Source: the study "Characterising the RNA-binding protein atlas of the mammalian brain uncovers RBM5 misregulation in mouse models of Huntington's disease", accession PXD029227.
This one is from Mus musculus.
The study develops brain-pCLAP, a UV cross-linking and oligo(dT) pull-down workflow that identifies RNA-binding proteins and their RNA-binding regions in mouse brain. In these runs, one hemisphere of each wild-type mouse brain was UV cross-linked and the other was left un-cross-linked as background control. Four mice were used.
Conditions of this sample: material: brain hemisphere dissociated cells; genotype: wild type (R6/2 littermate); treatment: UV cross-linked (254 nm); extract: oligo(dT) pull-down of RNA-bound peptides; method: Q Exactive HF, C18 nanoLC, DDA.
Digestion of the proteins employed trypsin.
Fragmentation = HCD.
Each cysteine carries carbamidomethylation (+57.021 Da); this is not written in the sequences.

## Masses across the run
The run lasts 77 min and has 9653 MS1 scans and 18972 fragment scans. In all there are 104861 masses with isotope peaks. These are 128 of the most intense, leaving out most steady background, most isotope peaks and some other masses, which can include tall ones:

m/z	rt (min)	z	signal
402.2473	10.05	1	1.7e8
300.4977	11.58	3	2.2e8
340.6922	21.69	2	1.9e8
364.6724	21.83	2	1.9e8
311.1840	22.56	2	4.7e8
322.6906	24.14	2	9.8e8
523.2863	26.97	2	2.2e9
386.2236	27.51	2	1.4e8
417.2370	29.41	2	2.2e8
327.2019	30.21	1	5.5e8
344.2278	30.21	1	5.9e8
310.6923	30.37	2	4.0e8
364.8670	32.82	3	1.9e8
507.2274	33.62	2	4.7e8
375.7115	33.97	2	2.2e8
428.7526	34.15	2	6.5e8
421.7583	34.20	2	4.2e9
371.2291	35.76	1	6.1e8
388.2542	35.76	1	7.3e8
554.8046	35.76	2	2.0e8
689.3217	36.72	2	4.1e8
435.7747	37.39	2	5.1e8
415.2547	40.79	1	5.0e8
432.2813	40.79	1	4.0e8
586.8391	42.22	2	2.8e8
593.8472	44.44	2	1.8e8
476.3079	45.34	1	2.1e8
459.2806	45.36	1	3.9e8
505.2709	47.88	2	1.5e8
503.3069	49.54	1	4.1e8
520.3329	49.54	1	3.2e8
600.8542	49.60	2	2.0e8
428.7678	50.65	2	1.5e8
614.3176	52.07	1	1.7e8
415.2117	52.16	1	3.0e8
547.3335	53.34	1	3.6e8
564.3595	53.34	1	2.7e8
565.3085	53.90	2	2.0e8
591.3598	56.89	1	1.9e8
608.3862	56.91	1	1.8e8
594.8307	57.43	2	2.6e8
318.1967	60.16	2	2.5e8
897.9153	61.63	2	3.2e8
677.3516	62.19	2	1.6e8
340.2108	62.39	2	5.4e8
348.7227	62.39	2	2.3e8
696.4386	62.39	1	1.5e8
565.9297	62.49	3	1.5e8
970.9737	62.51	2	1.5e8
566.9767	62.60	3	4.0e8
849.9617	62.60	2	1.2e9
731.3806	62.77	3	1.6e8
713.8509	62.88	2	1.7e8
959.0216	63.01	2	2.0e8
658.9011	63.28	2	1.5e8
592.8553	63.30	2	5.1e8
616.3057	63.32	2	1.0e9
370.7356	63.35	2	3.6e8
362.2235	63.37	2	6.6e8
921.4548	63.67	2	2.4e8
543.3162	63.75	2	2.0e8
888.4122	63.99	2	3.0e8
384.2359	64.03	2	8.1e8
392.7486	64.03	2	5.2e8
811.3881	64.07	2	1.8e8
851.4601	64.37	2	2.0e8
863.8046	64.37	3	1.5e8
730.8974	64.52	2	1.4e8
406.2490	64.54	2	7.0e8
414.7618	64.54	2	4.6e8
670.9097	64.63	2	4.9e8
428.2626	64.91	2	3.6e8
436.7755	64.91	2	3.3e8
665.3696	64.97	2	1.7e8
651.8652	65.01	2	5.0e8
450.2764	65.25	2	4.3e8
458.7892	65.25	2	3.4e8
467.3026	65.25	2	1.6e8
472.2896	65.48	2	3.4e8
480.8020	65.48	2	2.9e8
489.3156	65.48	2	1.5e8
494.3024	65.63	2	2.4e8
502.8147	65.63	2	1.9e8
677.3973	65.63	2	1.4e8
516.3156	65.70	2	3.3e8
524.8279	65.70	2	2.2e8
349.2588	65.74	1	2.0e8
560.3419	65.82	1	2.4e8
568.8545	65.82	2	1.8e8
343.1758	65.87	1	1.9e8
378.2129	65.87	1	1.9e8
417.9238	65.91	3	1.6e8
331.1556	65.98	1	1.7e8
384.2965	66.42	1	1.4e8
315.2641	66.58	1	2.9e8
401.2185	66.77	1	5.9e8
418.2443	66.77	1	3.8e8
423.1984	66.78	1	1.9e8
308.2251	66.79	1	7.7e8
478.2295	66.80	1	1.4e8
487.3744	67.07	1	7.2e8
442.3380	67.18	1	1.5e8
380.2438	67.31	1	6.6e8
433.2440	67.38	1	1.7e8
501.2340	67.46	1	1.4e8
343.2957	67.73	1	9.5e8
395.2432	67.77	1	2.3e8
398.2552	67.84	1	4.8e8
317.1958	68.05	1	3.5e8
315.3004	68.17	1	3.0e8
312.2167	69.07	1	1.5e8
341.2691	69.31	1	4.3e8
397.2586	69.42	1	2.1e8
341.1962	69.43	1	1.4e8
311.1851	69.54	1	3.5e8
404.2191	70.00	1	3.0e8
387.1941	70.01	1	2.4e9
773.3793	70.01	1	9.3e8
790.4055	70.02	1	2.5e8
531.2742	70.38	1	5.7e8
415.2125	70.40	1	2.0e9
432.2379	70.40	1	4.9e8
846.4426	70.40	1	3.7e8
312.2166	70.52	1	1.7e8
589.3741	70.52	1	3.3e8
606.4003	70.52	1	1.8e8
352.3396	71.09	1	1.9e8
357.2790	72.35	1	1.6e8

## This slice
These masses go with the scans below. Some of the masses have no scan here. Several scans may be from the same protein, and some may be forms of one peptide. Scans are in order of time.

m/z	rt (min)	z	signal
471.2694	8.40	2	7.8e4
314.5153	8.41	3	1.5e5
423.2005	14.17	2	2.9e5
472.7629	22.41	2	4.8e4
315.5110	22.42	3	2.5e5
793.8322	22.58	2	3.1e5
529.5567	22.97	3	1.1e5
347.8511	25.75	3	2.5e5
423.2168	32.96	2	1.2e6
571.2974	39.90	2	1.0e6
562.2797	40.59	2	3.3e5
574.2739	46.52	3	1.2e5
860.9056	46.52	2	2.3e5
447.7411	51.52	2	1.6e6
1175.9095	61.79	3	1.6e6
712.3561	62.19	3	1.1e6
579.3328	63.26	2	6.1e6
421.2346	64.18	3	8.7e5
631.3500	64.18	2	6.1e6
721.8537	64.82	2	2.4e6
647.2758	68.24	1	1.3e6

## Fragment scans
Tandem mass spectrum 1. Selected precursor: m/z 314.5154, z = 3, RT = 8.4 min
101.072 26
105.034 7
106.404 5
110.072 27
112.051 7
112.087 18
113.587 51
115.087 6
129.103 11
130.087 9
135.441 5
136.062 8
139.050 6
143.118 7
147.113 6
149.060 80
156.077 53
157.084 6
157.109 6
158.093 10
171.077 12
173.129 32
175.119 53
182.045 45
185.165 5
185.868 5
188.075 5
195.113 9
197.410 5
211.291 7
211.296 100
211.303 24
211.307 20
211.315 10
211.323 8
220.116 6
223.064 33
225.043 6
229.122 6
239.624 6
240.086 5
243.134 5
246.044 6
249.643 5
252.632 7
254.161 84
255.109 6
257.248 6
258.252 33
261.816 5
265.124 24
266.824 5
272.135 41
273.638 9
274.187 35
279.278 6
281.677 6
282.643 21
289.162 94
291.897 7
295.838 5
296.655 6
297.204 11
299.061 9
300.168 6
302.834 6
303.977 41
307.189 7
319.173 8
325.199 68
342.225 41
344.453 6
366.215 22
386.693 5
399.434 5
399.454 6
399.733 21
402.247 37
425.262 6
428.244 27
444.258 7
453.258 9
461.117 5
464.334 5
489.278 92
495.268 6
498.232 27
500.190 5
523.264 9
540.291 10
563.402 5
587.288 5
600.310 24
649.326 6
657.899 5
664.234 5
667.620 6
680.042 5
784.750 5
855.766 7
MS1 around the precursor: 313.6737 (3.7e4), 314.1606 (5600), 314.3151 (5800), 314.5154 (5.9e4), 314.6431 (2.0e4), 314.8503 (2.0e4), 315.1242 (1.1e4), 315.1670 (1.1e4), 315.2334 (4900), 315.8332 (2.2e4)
Match: RPAQSINR
Reliability: high, 99%
Alternatives: none in contention
From: THO complex subunit 4 (Alyref, O08583)
Peak assignments: imm. Q (101.07), imm. R-NH3 (112.09), y1-H2O (157.11), y1-NH3 (158.09), y1 (175.12), b2 (254.16), y2-NH3 (272.14), y2 (289.16), a3 (297.20), y5-H2O^2 (300.17), b3-H2O (307.19), b3 (325.20), y3 (402.25), a4 (425.26), b4 (453.26), y4 (489.28), b5-NH3 (523.26), b5 (540.29), y5-NH3 (600.31)

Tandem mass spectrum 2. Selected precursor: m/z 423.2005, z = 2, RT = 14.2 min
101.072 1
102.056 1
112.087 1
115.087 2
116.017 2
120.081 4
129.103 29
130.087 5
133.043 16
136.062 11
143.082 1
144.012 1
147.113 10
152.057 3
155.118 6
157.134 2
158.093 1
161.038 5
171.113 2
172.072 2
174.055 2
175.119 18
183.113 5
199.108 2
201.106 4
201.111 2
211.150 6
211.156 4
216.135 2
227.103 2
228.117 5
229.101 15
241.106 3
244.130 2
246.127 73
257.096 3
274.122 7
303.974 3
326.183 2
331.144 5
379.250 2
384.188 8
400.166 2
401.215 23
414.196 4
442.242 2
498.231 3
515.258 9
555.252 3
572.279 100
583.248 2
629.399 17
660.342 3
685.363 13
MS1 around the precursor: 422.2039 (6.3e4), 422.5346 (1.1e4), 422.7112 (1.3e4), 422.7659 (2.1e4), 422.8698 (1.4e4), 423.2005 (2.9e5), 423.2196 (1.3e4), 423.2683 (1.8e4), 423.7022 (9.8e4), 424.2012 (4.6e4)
Match: CLGNPER
Reliability: high, 99%
Alternatives: none in contention
From: V-type proton ATPase catalytic subunit A (Atp6v1a, P50516)
Peak assignments: imm. E (102.06), imm. R-NH3 (112.09), a1 (133.04), y1-NH3 (158.09), internal LG (171.11), internal GN (172.07), y1 (175.12), internal PE-CO (199.11), internal PE (227.10), a2 (246.13), b2 (274.12), b3 (331.14), y3-NH3 (384.19), y3 (401.22), parent-H2O^2 (414.20), y4-NH3 (498.23), y4 (515.26), y5-NH3 (555.25), y5 (572.28), y6 (685.36)

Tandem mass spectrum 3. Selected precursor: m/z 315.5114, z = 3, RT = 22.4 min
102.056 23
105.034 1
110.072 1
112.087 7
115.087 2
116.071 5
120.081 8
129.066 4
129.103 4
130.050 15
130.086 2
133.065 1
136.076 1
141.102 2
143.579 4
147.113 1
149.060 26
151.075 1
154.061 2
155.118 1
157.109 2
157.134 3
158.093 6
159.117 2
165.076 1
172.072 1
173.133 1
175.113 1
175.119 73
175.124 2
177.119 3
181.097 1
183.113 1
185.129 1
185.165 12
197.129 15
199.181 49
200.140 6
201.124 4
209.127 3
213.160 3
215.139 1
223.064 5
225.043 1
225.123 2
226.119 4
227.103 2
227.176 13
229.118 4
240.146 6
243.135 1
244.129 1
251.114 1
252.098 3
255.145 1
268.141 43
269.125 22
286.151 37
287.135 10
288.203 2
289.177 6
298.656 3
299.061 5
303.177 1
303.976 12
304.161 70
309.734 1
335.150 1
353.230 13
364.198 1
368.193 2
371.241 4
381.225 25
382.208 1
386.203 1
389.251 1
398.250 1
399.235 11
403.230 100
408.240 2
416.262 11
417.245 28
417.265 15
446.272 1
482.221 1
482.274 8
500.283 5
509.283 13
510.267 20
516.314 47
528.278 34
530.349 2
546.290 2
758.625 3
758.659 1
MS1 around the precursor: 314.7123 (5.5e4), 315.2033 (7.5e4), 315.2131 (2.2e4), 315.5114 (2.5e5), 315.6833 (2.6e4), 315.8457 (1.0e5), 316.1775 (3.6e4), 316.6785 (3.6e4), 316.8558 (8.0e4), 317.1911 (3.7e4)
Match: ERLEIER
Reliability: high, 98%
Alternatives: none in contention
From: SAFB-like transcription modulator (Sltm, Q8CH25) (or a close relative)
Peak assignments: a1 (102.06), imm. R-NH3 (112.09), b2^2 (143.58), y1-H2O (157.11), y1-NH3 (158.09), y1 (175.12), y3^2 (209.13), internal LE-CO (215.14), internal LE-H2O (225.12), internal LE (243.14), b2-H2O (268.14), b2-NH3 (269.13), b2 (286.15), y2-NH3 (287.14), y2 (304.16), a3 (371.24), b3-H2O (381.23), b3-NH3 (382.21), b3 (399.24), y6^2 (408.24), y3 (417.25), a4 (500.28), b4-H2O (510.27), b4 (528.28), y4 (546.29)

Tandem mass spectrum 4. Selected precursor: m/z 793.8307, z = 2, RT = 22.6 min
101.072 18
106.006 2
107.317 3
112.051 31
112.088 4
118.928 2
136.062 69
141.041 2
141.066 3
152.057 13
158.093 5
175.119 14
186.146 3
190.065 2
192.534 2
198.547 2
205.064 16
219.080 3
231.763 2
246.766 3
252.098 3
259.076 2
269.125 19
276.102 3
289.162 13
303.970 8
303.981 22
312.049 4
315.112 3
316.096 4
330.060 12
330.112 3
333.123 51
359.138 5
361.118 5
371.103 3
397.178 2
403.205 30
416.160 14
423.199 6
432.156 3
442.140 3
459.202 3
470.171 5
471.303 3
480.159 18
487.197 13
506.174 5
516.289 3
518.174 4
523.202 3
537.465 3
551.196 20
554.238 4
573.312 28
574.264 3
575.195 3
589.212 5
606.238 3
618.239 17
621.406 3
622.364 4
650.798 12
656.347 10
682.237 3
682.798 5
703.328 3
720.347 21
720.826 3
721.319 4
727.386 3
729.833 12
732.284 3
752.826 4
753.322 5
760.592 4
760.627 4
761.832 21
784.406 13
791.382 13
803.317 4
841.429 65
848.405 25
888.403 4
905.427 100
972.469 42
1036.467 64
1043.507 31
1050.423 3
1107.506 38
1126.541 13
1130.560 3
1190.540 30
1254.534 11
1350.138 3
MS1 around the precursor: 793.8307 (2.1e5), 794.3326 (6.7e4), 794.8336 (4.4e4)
Match: MGQM[Dioxidation]AMGGAM[Oxidation]GINNR
Reliability: fairly high, 85%
Alternatives: M[Dioxidation]GQMAMGGAM[Oxidation]GINNR (very low, 5%)
From: Non-POU domain-containing octamer-binding protein (Nono, Q99K48)
Peak assignments (top candidate): imm. Q (101.07), imm. R-NH3 (112.09), y1-NH3 (158.09), y1 (175.12), internal GAM[Oxidation] (276.10), y2 (289.16), internal GGAM[Oxidation] (333.12), y3 (403.21), b4 (480.16), y4 (516.29), a5 (523.20), b5 (551.20), y5 (573.31), y6-CH4SO (656.35), b6 (682.24), y6 (720.35), y7-CH4SO (727.39), parent-CH4SO^2 (761.83), y8-CH4SO (784.41), y7 (791.38), y9-CH4SO (841.43), y8 (848.41), y9-NH3 (888.40), y9 (905.43), y10-CH4SO (972.47), y10 (1036.47), y11-CH4SO (1043.51), y11 (1107.51)

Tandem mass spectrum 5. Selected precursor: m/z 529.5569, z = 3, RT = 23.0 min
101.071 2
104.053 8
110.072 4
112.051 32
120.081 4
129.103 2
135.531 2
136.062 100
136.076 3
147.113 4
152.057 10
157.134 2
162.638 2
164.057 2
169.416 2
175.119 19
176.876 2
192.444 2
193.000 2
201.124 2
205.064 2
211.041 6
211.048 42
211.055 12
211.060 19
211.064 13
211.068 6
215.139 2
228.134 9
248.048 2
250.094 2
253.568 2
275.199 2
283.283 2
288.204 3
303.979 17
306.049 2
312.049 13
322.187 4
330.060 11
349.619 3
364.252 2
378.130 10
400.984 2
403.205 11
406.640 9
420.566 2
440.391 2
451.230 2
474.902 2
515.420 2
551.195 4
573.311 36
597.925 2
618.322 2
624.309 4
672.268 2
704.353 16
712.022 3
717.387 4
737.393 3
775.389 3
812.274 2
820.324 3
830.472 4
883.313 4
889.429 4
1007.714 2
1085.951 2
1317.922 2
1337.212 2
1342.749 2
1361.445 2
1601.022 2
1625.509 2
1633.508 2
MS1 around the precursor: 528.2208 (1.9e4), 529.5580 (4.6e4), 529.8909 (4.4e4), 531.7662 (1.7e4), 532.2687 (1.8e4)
Match: M[Dioxidation]GQMAM[Oxidation]GGAMGINNR
Reliability: low, 45%
Alternatives: MGQM[Dioxidation]AM[Oxidation]GGAMGINNR (low, 40%)
From: Non-POU domain-containing octamer-binding protein (Nono, Q99K48)
Peak assignments (top candidate): imm. Q (101.07), imm. M (104.05), y1 (175.12), y3 (403.21), b5 (551.20), y5 (573.31), y6 (704.35), y7 (775.39), b8 (812.27), b9 (883.31), y9 (889.43)

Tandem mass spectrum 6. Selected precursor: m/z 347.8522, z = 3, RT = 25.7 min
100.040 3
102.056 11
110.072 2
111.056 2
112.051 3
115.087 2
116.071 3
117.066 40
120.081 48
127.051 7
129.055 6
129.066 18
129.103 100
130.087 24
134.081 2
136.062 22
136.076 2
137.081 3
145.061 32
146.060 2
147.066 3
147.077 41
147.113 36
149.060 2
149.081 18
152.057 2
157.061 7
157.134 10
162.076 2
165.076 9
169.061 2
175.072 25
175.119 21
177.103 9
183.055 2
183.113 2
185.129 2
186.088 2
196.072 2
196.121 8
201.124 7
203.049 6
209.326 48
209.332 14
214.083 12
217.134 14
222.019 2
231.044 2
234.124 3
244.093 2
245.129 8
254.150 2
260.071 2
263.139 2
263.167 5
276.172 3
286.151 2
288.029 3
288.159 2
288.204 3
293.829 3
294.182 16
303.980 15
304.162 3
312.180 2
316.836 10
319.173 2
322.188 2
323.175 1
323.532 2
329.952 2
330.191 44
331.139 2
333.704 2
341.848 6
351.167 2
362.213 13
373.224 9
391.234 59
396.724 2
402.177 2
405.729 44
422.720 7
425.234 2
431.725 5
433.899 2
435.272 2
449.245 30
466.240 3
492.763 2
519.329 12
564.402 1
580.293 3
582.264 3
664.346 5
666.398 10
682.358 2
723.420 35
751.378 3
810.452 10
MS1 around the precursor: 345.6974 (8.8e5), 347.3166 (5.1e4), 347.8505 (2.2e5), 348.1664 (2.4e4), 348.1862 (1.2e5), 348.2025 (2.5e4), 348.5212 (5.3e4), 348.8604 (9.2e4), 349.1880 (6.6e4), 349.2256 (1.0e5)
Match: GSSSGFKPFK
Reliability: high, 99%
Alternatives: none in contention
From: SAFB-like transcription modulator (Sltm, Q8CH25)
Peak assignments: a2 (117.07), imm. F (120.08), b2-H2O (127.05), y1-H2O (129.10), y1-NH3 (130.09), b2 (145.06), internal SS-CO (147.08), y1 (147.11), internal SS-H2O (157.06), internal SS (175.07), y3^2 (196.12), b3-H2O (214.08), internal PF-CO (217.13), internal PF (245.13), y2-H2O (276.17), y2 (294.18), y5^2 (333.70), parent-H2O^3 (341.85), y6^2 (362.21), y3-H2O (373.22), y3 (391.23), y7-H2O^2 (396.72), y7^2 (405.73), y8^2 (449.25), y9^2 (492.76), y4 (519.33), y5 (666.40), y6 (723.42), y7 (810.45)

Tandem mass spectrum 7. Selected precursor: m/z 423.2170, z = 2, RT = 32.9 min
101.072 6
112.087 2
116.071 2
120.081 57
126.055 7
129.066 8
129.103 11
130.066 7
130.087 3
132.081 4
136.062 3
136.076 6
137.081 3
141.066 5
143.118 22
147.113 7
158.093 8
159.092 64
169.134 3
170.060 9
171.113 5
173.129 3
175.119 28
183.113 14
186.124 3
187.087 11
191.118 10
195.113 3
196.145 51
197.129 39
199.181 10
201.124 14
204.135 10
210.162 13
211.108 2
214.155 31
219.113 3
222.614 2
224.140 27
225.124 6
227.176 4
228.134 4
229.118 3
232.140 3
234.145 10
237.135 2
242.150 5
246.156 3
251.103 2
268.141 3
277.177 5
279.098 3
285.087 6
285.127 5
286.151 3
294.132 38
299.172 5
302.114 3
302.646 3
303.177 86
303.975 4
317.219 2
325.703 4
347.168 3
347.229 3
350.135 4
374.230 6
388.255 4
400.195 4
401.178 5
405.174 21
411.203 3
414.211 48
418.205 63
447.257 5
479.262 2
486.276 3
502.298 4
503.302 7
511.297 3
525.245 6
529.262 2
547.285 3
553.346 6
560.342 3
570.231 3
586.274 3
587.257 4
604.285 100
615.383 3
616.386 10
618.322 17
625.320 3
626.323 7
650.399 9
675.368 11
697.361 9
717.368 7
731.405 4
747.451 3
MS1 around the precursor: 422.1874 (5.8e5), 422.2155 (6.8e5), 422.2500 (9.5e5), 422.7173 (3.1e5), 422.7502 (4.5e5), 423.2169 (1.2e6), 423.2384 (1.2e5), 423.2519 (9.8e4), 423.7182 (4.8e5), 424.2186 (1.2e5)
Match: QLWDGAR
Reliability: high, 99%
Alternatives: none in contention
From: Neuroplastin (Nptn, P97300) (or a close relative)
Peak assignments: a1 (101.07), imm. R-NH3 (112.09), internal GA (129.07), y1-NH3 (158.09), imm. W (159.09), y1 (175.12), a2 (214.16), b2-H2O (224.14), b2-NH3 (225.12), b2 (242.15), y2 (246.16), y3-NH3 (286.15), y5-NH3^2 (294.13), internal WD (302.11), y5^2 (302.65), y3 (303.18), y4-H2O (400.20), y4-NH3 (401.18), b3-NH3 (411.20), parent-H2O^2 (414.21), y4 (418.21), b4-H2O (525.25), y5-H2O (586.27), y5-NH3 (587.26), y5 (604.29), y6 (717.37)

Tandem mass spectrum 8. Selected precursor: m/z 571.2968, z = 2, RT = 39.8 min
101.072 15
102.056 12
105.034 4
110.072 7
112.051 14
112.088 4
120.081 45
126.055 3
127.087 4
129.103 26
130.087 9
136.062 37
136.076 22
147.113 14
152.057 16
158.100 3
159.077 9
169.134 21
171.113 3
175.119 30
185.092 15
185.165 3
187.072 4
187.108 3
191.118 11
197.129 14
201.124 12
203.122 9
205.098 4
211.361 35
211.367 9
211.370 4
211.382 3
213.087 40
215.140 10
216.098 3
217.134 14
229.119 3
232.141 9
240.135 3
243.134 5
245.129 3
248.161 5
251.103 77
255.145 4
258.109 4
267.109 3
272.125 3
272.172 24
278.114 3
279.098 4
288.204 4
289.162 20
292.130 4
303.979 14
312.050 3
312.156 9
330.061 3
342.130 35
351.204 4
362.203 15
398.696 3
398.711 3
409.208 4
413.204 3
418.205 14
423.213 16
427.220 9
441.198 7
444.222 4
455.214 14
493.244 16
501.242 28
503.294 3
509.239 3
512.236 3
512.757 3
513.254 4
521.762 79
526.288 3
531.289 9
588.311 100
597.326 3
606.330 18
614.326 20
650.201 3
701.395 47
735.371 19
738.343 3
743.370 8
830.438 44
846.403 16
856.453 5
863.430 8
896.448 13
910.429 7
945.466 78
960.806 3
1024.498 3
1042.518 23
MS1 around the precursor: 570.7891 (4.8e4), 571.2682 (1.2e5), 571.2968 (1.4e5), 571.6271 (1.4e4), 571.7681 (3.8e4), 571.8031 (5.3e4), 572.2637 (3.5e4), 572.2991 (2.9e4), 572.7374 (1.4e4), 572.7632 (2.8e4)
Match: VPDELGLENR
Reliability: high, 99%
Alternatives: none in contention
From: La-related protein 4 (Larp4, Q8BWW4)
Peak assignments: imm. E (102.06), imm. R-NH3 (112.09), a2 (169.13), y1 (175.12), b2 (197.13), y2 (289.16), b3 (312.16), internal PDE (342.13), y6^2 (351.20), a4 (413.20), y3 (418.21), b4 (441.20), internal PDEL (455.21), internal PDELG (512.24), y9-H2O^2 (512.76), y9-NH3^2 (513.25), y9^2 (521.76), y4 (531.29), y5 (588.31), y6 (701.40), y7 (830.44), y8 (945.47), y9-H2O (1024.50), y9 (1042.52)
Further peaks fit a co-eluting peptide: DYQELMNTK (2+, m/z 571.26): y1 (147.11), y2 (248.16), b2 (279.10), y3 (362.20), y4 (493.24), y5 (606.33), y6 (735.37), y7 (863.43)

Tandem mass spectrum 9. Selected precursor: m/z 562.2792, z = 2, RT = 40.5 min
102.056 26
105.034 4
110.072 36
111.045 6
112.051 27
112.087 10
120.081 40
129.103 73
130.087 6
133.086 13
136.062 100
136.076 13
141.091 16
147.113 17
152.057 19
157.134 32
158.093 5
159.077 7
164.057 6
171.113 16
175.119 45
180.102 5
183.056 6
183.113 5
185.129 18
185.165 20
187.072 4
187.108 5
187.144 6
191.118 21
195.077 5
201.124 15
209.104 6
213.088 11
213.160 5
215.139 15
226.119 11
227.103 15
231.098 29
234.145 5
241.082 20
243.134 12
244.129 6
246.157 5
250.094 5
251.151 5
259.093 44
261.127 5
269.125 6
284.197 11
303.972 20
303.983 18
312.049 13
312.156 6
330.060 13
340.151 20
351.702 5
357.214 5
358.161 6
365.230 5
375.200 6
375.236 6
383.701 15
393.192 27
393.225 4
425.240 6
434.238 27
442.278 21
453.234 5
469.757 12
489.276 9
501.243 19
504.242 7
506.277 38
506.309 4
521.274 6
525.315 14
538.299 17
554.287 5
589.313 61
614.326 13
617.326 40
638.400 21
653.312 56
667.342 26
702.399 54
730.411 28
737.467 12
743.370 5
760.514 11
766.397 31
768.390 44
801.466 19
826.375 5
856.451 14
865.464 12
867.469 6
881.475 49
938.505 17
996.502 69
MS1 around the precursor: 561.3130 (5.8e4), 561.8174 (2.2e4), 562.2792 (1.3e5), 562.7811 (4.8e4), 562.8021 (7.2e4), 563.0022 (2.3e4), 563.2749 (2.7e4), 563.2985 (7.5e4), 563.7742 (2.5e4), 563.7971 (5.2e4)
Match: EEVLM[Oxidation]LM[Oxidation]AR
Reliability: high, 99%
Alternatives: none in contention
From: Small ribosomal subunit protein mS39 (Ptcd3, Q14C51)
Peak assignments: a1 (102.06), imm. R-NH3 (112.09), y1-NH3 (158.09), y1 (175.12), a2 (231.10), b2-H2O (241.08), y2 (246.16), b2 (259.09), b3-H2O (340.15), y6-CH4SO^2 (351.70), b3 (358.16), y6^2 (383.70), y3 (393.19), y4-CH4SO (442.28), b4-H2O (453.23), y4 (506.28), b5-CH4SO (554.29), y5-CH4SO (589.31), y5 (653.31), y6-CH4SO (702.40), y6 (766.40), y7-CH4SO (801.47), y7 (865.46)

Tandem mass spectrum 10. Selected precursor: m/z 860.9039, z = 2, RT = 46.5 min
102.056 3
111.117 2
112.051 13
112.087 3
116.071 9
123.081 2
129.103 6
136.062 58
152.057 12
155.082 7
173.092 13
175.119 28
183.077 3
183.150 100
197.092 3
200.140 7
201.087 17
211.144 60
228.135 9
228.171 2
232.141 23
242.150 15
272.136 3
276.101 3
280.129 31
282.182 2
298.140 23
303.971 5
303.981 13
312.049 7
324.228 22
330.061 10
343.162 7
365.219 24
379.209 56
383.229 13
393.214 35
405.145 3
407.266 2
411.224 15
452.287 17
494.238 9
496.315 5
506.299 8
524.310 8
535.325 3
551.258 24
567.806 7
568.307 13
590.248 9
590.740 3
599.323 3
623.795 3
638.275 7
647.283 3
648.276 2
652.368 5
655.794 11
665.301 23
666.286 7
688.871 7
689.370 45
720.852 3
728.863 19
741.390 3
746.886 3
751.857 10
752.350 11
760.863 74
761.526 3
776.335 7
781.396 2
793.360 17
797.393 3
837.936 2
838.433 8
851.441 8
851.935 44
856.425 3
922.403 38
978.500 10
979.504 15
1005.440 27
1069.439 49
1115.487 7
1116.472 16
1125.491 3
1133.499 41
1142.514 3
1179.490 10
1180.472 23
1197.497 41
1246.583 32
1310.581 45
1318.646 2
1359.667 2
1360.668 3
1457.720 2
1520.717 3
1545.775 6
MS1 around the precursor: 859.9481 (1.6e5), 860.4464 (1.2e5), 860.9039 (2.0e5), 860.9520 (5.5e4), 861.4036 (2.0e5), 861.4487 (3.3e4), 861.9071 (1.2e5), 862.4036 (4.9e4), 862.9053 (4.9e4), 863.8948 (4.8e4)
Match: EAPILQM[Oxidation]EQNGDFGR
Reliability: high, 99%
Alternatives: none in contention
From: La-related protein 4 (Larp4, Q8BWW4)
Peak assignments: a1 (102.06), imm. R-NH3 (112.09), a2 (173.09), y1 (175.12), b2-H2O (183.08), internal PI-CO (183.15), b2 (201.09), internal PI (211.14), y2 (232.14), internal LQ (242.15), internal QM[Oxidation] (276.10), b3-H2O (280.13), internal API (282.18), b3 (298.14), internal PIL (324.23), y3 (379.21), a4 (383.23), b4-H2O (393.21), internal QM[Oxidation]E (405.15), b4 (411.22), internal PILQ (452.29), y4 (494.24), a5 (496.32), b5-H2O (506.30), b5 (524.31), y5 (551.26), y10-H2O^2 (590.25), y10-NH3^2 (590.74), internal PILQM[Oxidation] (599.32), y11-CH4SO^2 (623.80), y6-NH3 (648.28), b6 (652.37), y11^2 (655.79), y6 (665.30), y13-CH4SO^2 (728.86), y13-H2O^2 (751.86), y13-NH3^2 (752.35), y13^2 (760.86), y7-NH3 (776.34), b7-H2O (781.40), y7 (793.36), y8 (922.40), y9-CH4SO (1005.44), y9 (1069.44), y10-CH4SO (1133.50), y10-H2O (1179.49), y10-NH3 (1180.47), y10 (1197.50), y11-CH4SO (1246.58), y11 (1310.58), y12-CH4SO (1359.67), y12-CH4SO isotope (1360.67), y13 (1520.72)

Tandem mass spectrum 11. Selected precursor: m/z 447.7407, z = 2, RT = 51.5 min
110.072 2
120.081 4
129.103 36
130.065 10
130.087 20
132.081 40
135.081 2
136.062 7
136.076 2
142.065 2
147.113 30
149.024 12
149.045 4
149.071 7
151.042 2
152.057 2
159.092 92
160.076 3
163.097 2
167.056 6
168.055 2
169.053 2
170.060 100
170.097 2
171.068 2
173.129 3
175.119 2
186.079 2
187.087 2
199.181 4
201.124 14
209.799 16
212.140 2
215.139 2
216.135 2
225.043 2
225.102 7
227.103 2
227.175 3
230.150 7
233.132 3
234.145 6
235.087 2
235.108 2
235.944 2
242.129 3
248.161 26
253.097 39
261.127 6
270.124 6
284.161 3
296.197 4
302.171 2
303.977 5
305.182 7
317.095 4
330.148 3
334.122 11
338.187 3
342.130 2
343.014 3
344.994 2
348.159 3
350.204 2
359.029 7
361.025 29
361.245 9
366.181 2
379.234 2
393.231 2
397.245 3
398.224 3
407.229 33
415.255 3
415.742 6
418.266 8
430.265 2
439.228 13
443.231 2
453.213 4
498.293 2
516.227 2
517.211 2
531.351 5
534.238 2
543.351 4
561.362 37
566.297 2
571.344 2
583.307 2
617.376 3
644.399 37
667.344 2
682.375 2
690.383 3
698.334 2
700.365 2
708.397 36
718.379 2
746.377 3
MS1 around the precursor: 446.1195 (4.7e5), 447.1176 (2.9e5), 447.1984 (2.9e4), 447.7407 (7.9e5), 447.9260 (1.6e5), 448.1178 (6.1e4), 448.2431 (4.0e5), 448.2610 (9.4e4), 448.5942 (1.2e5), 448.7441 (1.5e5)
Match: WM[Oxidation]LSLTK
Reliability: high, 99%
Alternatives: none in contention
From: 2',3'-cyclic-nucleotide 3'-phosphodiesterase (Cnp, P16330)
Peak assignments: y1-H2O (129.10), y1-NH3 (130.09), y1 (147.11), imm. W (159.09), y2-H2O (230.15), y2 (248.16), b2-CH4SO (270.12), internal SLT-H2O (284.16), internal SLT (302.17), internal M[Oxidation]LS-H2O (330.15), b2 (334.12), internal M[Oxidation]LS (348.16), y3 (361.25), internal LSLT (415.26), parent-CH4SO^2 (415.74), y4-H2O (430.27), parent-NH3^2 (439.23), b4-H2O (516.23), b4 (534.24), y5-H2O (543.35), y5 (561.36), y6-CH4SO (644.40), y6-H2O (690.38), y6 (708.40)

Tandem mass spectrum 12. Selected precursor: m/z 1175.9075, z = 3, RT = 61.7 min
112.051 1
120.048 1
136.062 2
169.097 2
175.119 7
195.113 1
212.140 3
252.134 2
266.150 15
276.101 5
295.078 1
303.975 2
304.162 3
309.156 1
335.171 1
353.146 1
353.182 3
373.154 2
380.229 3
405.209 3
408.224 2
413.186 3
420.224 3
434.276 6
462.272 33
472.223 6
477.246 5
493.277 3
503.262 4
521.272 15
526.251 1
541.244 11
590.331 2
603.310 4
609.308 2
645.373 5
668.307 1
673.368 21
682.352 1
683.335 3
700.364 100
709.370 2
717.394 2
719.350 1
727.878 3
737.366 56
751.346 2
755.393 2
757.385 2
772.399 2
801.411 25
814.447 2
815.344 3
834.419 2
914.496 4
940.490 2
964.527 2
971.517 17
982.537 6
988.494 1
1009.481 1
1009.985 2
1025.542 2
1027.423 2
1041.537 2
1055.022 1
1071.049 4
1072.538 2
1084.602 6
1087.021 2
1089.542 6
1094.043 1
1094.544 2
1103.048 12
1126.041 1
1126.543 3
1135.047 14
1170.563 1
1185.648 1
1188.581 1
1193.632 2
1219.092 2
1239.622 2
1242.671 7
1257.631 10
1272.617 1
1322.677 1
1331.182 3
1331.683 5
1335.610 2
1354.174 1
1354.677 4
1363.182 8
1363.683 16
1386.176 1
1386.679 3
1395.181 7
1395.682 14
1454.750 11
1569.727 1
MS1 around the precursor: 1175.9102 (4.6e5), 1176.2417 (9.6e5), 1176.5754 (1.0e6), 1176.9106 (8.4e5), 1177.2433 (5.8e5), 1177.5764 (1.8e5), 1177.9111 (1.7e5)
Match: GAM[Oxidation]PPAPVPPGTPAPPGPATMM[Dioxidation]PDGTLGLTPPTTER
Reliability: low, 45%
Alternatives: GAM[Oxidation]PPAPVPPGTPAPPGPATM[Dioxidation]MPDGTLGLTPPTTER (low, 40%)
From: Non-POU domain-containing octamer-binding protein (Nono, Q99K48)
Peak assignments (top candidate): internal PA (169.10), y1 (175.12), internal PP (195.11), internal PPG (252.13), internal PPA (266.15), b3 (276.10), internal MM[Dioxidation] (295.08), y2 (304.16), b4-CH4SO (309.16), internal PPGT (353.18), b4 (373.15), y3 (405.21), internal AM[Oxidation]PP (413.19), internal PAPPG (420.22), internal PPAPV (462.27), b6-CH4SO (477.25), internal PPGTPA (521.27), internal PPTTE (526.25), b6 (541.24), y5 (603.31), b8-CH4SO (673.37), y6-H2O (682.35), y6-NH3 (683.34), y6 (700.36), a8 (709.37), b8-H2O (719.35), y14^2 (727.88), b8 (737.37), y7 (801.41), b9 (834.42), y8 (914.50), y9 (971.52), b11 (988.49), y19^2 (1009.48), y19^2 isotope (1009.99), b12-CH4SO (1025.54), y10 (1084.60), b12 (1089.54), y22-H2O^2 (1126.04), y22-NH3^2 (1126.54), y22^2 (1135.05), y23^2 (1170.56), y11 (1185.65), b14-CH4SO (1193.63), y24^2 (1219.09), b14-H2O (1239.62), y12 (1242.67), b14 (1257.63), b15 (1354.68), y28-H2O^2 (1386.18), y28-NH3^2 (1386.68), y28^2 (1395.18), y28^2 isotope (1395.68), y14 (1454.75)

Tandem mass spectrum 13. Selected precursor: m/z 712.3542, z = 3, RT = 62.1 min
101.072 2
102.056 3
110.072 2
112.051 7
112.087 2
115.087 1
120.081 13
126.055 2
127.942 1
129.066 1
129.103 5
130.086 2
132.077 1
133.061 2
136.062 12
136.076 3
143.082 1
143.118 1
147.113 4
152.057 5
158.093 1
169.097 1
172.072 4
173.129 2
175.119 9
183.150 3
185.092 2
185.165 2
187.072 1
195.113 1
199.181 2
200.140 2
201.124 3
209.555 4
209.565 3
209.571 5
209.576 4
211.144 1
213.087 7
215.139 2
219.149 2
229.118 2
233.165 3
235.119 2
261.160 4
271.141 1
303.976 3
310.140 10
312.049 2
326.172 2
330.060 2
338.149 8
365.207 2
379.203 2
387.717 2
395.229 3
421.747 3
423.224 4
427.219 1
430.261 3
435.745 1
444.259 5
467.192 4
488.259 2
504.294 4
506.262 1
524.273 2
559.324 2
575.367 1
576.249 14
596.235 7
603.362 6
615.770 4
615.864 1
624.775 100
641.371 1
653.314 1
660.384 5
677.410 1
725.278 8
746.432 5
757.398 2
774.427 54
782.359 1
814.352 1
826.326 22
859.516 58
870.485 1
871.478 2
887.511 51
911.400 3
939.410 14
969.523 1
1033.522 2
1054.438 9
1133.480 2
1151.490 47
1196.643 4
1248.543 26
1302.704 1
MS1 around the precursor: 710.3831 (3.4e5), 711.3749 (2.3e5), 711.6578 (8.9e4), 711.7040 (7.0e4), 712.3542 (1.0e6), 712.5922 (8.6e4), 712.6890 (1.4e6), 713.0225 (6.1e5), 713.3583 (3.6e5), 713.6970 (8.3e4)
Match: SRLFVGNLPPDITEEEM[Dioxidation]R
Reliability: fairly high, 90%
Alternatives: none in contention
From: Non-POU domain-containing octamer-binding protein (Nono, Q99K48)
Peak assignments: imm. E (102.06), imm. R-NH3 (112.09), imm. F (120.08), y1-NH3 (158.09), internal GN (172.07), y1 (175.12), internal LP-CO (183.15), internal PD-CO (185.09), internal PP (195.11), internal DI-CO (201.12), internal LP (211.14), internal PD (213.09), internal IT (215.14), internal DI (229.12), internal LF-CO (233.17), internal LF (261.16), internal VGN (271.14), internal PPD (310.14), internal PDI (326.17), y2 (338.15), b7-NH3^2 (379.20), b7^2 (387.72), internal LPPD (423.22), internal PDIT (427.22), b8-NH3^2 (435.75), b8^2 (444.26), y3 (467.19), b4 (504.29), internal PPDIT (524.27), a5 (575.37), y9^2 (576.25), y4 (596.24), b5 (603.36), y10-H2O^2 (615.77), y10^2 (624.78), internal PPDITE (653.31), b6 (660.38), y5 (725.28), a7 (746.43), b7-NH3 (757.40), b7 (774.43), y6 (826.33), a8 (859.52), b8-NH3 (870.49), b8 (887.51), y7 (939.41), y8 (1054.44), y9-H2O (1133.48), y9 (1151.49), b11 (1196.64), y10 (1248.54)

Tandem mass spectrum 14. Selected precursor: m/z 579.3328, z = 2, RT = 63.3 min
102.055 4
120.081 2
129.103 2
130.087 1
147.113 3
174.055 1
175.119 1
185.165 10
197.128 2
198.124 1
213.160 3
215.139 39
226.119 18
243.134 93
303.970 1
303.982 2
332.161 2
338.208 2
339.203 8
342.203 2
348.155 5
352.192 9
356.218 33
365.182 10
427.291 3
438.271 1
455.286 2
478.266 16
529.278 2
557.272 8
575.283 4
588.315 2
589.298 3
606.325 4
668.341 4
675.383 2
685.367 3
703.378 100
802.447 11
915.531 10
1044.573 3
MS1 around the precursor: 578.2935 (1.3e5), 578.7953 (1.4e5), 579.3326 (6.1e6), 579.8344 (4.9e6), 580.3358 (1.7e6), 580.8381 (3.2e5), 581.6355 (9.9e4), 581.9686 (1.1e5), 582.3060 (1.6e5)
Match: LELVPQIW[Dioxidation]K
Reliability: fairly high, 90%
Alternatives: none in contention
From: Small ribosomal subunit protein mS39 (Ptcd3, Q14C51)
Peak assignments: imm. E (102.06), y1-H2O (129.10), y1-NH3 (130.09), y1 (147.11), internal LV-CO (185.17), internal VP (197.13), internal PQ-CO (198.12), internal LV (213.16), a2 (215.14), internal PQ (226.12), b2 (243.13), internal IW[Dioxidation] (332.16), b3-H2O (338.21), internal PQI (339.20), internal ELV (342.20), y2-NH3 (348.16), y5^2 (352.19), b3 (356.22), y2 (365.18), a4 (427.29), internal LVPQ (438.27), b4 (455.29), y3 (478.27), internal PQIW[Dioxidation] (557.27), y4-H2O (588.32), y4-NH3 (589.30), y4 (606.33), y5 (703.38), y6 (802.45), y7 (915.53), y8 (1044.57)

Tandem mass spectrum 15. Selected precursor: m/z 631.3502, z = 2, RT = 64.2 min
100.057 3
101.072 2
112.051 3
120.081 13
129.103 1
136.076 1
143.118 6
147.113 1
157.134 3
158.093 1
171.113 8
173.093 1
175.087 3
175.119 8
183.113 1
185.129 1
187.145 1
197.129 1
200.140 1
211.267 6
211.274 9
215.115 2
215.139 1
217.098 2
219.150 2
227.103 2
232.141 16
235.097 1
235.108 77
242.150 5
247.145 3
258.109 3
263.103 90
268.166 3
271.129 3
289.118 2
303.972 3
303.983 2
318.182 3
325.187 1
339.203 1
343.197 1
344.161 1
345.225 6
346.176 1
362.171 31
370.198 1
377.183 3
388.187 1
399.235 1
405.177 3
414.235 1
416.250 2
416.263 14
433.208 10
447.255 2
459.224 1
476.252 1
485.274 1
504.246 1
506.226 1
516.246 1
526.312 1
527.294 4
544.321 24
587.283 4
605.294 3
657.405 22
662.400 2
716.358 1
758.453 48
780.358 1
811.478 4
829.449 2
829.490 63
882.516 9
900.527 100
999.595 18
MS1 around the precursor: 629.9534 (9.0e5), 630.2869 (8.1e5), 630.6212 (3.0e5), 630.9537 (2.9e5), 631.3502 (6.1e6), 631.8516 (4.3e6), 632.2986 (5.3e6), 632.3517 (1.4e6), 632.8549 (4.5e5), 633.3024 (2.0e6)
Match: DFVAATIQAIGR
Reliability: high, 99%
Alternatives: none in contention
From: AP-3 complex subunit beta-2 (Ap3b2, Q9JME5)
Peak assignments: imm. Q (101.07), imm. F (120.08), internal VA-CO (143.12), internal AI-CO (157.13), y1-NH3 (158.09), internal VA (171.11), internal AT (173.09), y1 (175.12), internal AI (185.13), internal TI-CO (187.15), internal TI-H2O (197.13), y2-NH3 (215.12), internal TI (215.14), internal FV-CO (219.15), y2 (232.14), a2 (235.11), internal IQ (242.15), internal FV (247.15), b2 (263.10), internal FVA (318.18), internal TIQ-H2O (325.19), internal TIQ (343.20), b3-H2O (344.16), y3 (345.23), b3 (362.17), y4-NH3 (399.24), internal ATIQ (414.24), y4 (416.26), b4 (433.21), a5 (476.25), b5 (504.25), y5-NH3 (527.29), y5 (544.32), b6-H2O (587.28), b6 (605.29), y6 (657.41), y7 (758.45), y8-H2O (811.48), y8 (829.49), y9-H2O (882.52), y9 (900.53), y10 (999.60)

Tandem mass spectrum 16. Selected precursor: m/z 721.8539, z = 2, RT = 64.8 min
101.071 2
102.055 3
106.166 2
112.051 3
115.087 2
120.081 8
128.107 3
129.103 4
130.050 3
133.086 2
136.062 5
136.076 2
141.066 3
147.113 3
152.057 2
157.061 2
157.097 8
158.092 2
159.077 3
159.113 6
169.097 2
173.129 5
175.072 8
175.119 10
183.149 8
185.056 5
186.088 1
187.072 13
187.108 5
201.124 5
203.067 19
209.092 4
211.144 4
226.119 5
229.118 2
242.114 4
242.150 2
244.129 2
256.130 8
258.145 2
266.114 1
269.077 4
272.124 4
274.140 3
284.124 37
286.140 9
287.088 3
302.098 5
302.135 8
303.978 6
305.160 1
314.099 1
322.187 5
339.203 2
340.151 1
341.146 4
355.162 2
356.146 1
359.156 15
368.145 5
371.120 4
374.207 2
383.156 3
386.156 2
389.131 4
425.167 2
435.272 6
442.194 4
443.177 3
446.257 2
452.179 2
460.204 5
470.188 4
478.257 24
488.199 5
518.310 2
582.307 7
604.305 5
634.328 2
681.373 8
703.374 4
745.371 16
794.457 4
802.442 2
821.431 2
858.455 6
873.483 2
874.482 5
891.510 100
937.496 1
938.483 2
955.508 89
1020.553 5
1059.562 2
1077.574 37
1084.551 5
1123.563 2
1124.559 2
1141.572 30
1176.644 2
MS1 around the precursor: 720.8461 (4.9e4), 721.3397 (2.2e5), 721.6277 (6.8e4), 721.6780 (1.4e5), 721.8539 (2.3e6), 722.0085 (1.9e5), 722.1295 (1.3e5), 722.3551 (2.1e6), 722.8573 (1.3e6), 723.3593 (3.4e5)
Match: DSVGEPLYM[Oxidation]LFR
Reliability: high, 99%
Alternatives: none in contention
From: Plexin-B1 (Plxnb1, Q8CJH3)
Peak assignments: imm. E (102.06), imm. F (120.08), internal VG-CO (129.10), imm. Y (136.08), internal VG (157.10), y1-NH3 (158.09), internal GE-CO (159.08), internal SV-CO (159.11), internal SV-H2O (169.10), a2 (175.07), y1 (175.12), internal PL-CO (183.15), b2-H2O (185.06), internal GE (187.07), internal SV (187.11), b2 (203.07), internal PL (211.14), internal SVG-H2O (226.12), internal SVG (244.13), a3 (274.14), b3-H2O (284.12), internal VGE (286.14), b3 (302.14), y2-NH3 (305.16), y2 (322.19), b4-H2O (341.15), b4 (359.16), internal PLY (374.21), y3 (435.27), y7-CH4SO^2 (446.26), a5 (460.20), b5-H2O (470.19), y7^2 (478.26), b5 (488.20), y4-CH4SO (518.31), y4 (582.31), internal PLYM[Oxidation]L (634.33), y5-CH4SO (681.37), y5 (745.37), y6-CH4SO (794.46), y6 (858.46), y7-CH4SO (891.51), y7-NH3 (938.48), y7 (955.51), y8-CH4SO (1020.55), y9-CH4SO (1077.57), y8 (1084.55), y9-H2O (1123.56), y9-H2O isotope (1124.56), y9 (1141.57), y10-CH4SO (1176.64)

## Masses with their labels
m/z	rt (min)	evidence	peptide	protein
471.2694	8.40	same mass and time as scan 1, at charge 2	RPAQSINR	Alyref
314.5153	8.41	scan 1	RPAQSINR	Alyref
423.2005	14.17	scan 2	CLGNPER	Atp6v1a
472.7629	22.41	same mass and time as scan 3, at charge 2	ERLEIER	Sltm (or a close relative)
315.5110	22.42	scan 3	ERLEIER	Sltm (or a close relative)
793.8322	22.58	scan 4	MGQM[Dioxidation]AMGGAM[Oxidation]GINNR (site uncertain)	Nono
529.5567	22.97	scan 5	M[Dioxidation]GQMAM[Oxidation]GGAMGINNR (site uncertain)	Nono
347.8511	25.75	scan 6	GSSSGFKPFK	Sltm
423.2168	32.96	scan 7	QLWDGAR	Nptn (or a close relative)
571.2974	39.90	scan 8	VPDELGLENR	Larp4
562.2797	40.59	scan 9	EEVLM[Oxidation]LM[Oxidation]AR	Ptcd3
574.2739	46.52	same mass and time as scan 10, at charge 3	EAPILQM[Oxidation]EQNGDFGR	Larp4
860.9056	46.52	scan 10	EAPILQM[Oxidation]EQNGDFGR	Larp4
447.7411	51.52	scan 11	WM[Oxidation]LSLTK	Cnp
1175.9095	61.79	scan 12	GAM[Oxidation]PPAPVPPGTPAPPGPATMM[Dioxidation]PDGTLGLTPPTTER (site uncertain)	Nono
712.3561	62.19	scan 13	SRLFVGNLPPDITEEEM[Dioxidation]R	Nono
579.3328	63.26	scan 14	LELVPQIW[Dioxidation]K	Ptcd3
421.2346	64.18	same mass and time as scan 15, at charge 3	DFVAATIQAIGR	Ap3b2
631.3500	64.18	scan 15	DFVAATIQAIGR	Ap3b2
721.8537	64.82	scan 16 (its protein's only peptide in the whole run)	DSVGEPLYM[Oxidation]LFR	Plxnb1 (rests on one peptide)
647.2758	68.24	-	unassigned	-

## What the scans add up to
- Scans 3 and 6: 2 peptides of SAFB-like transcription modulator (Sltm, Q8CH25). These scans cover residues 664-670 and 1015-1024 of its 1031 residues. 1 of the peptides could also come from a close relative.
- Scans 4, 5, 12 and 13: 3 peptides of Non-POU domain-containing octamer-binding protein (Nono, Q99K48). These scans cover residues 76-93 and 386-436 of its 473 residues.
- Scans 8 and 10: 2 peptides of La-related protein 4 (Larp4, Q8BWW4). These scans cover residues 424-438 and 489-498 of its 719 residues.
- Scans 9 and 14: 2 peptides of Small ribosomal subunit protein mS39 (Ptcd3, Q14C51). These scans cover residues 506-514 and 529-537 of its 685 residues.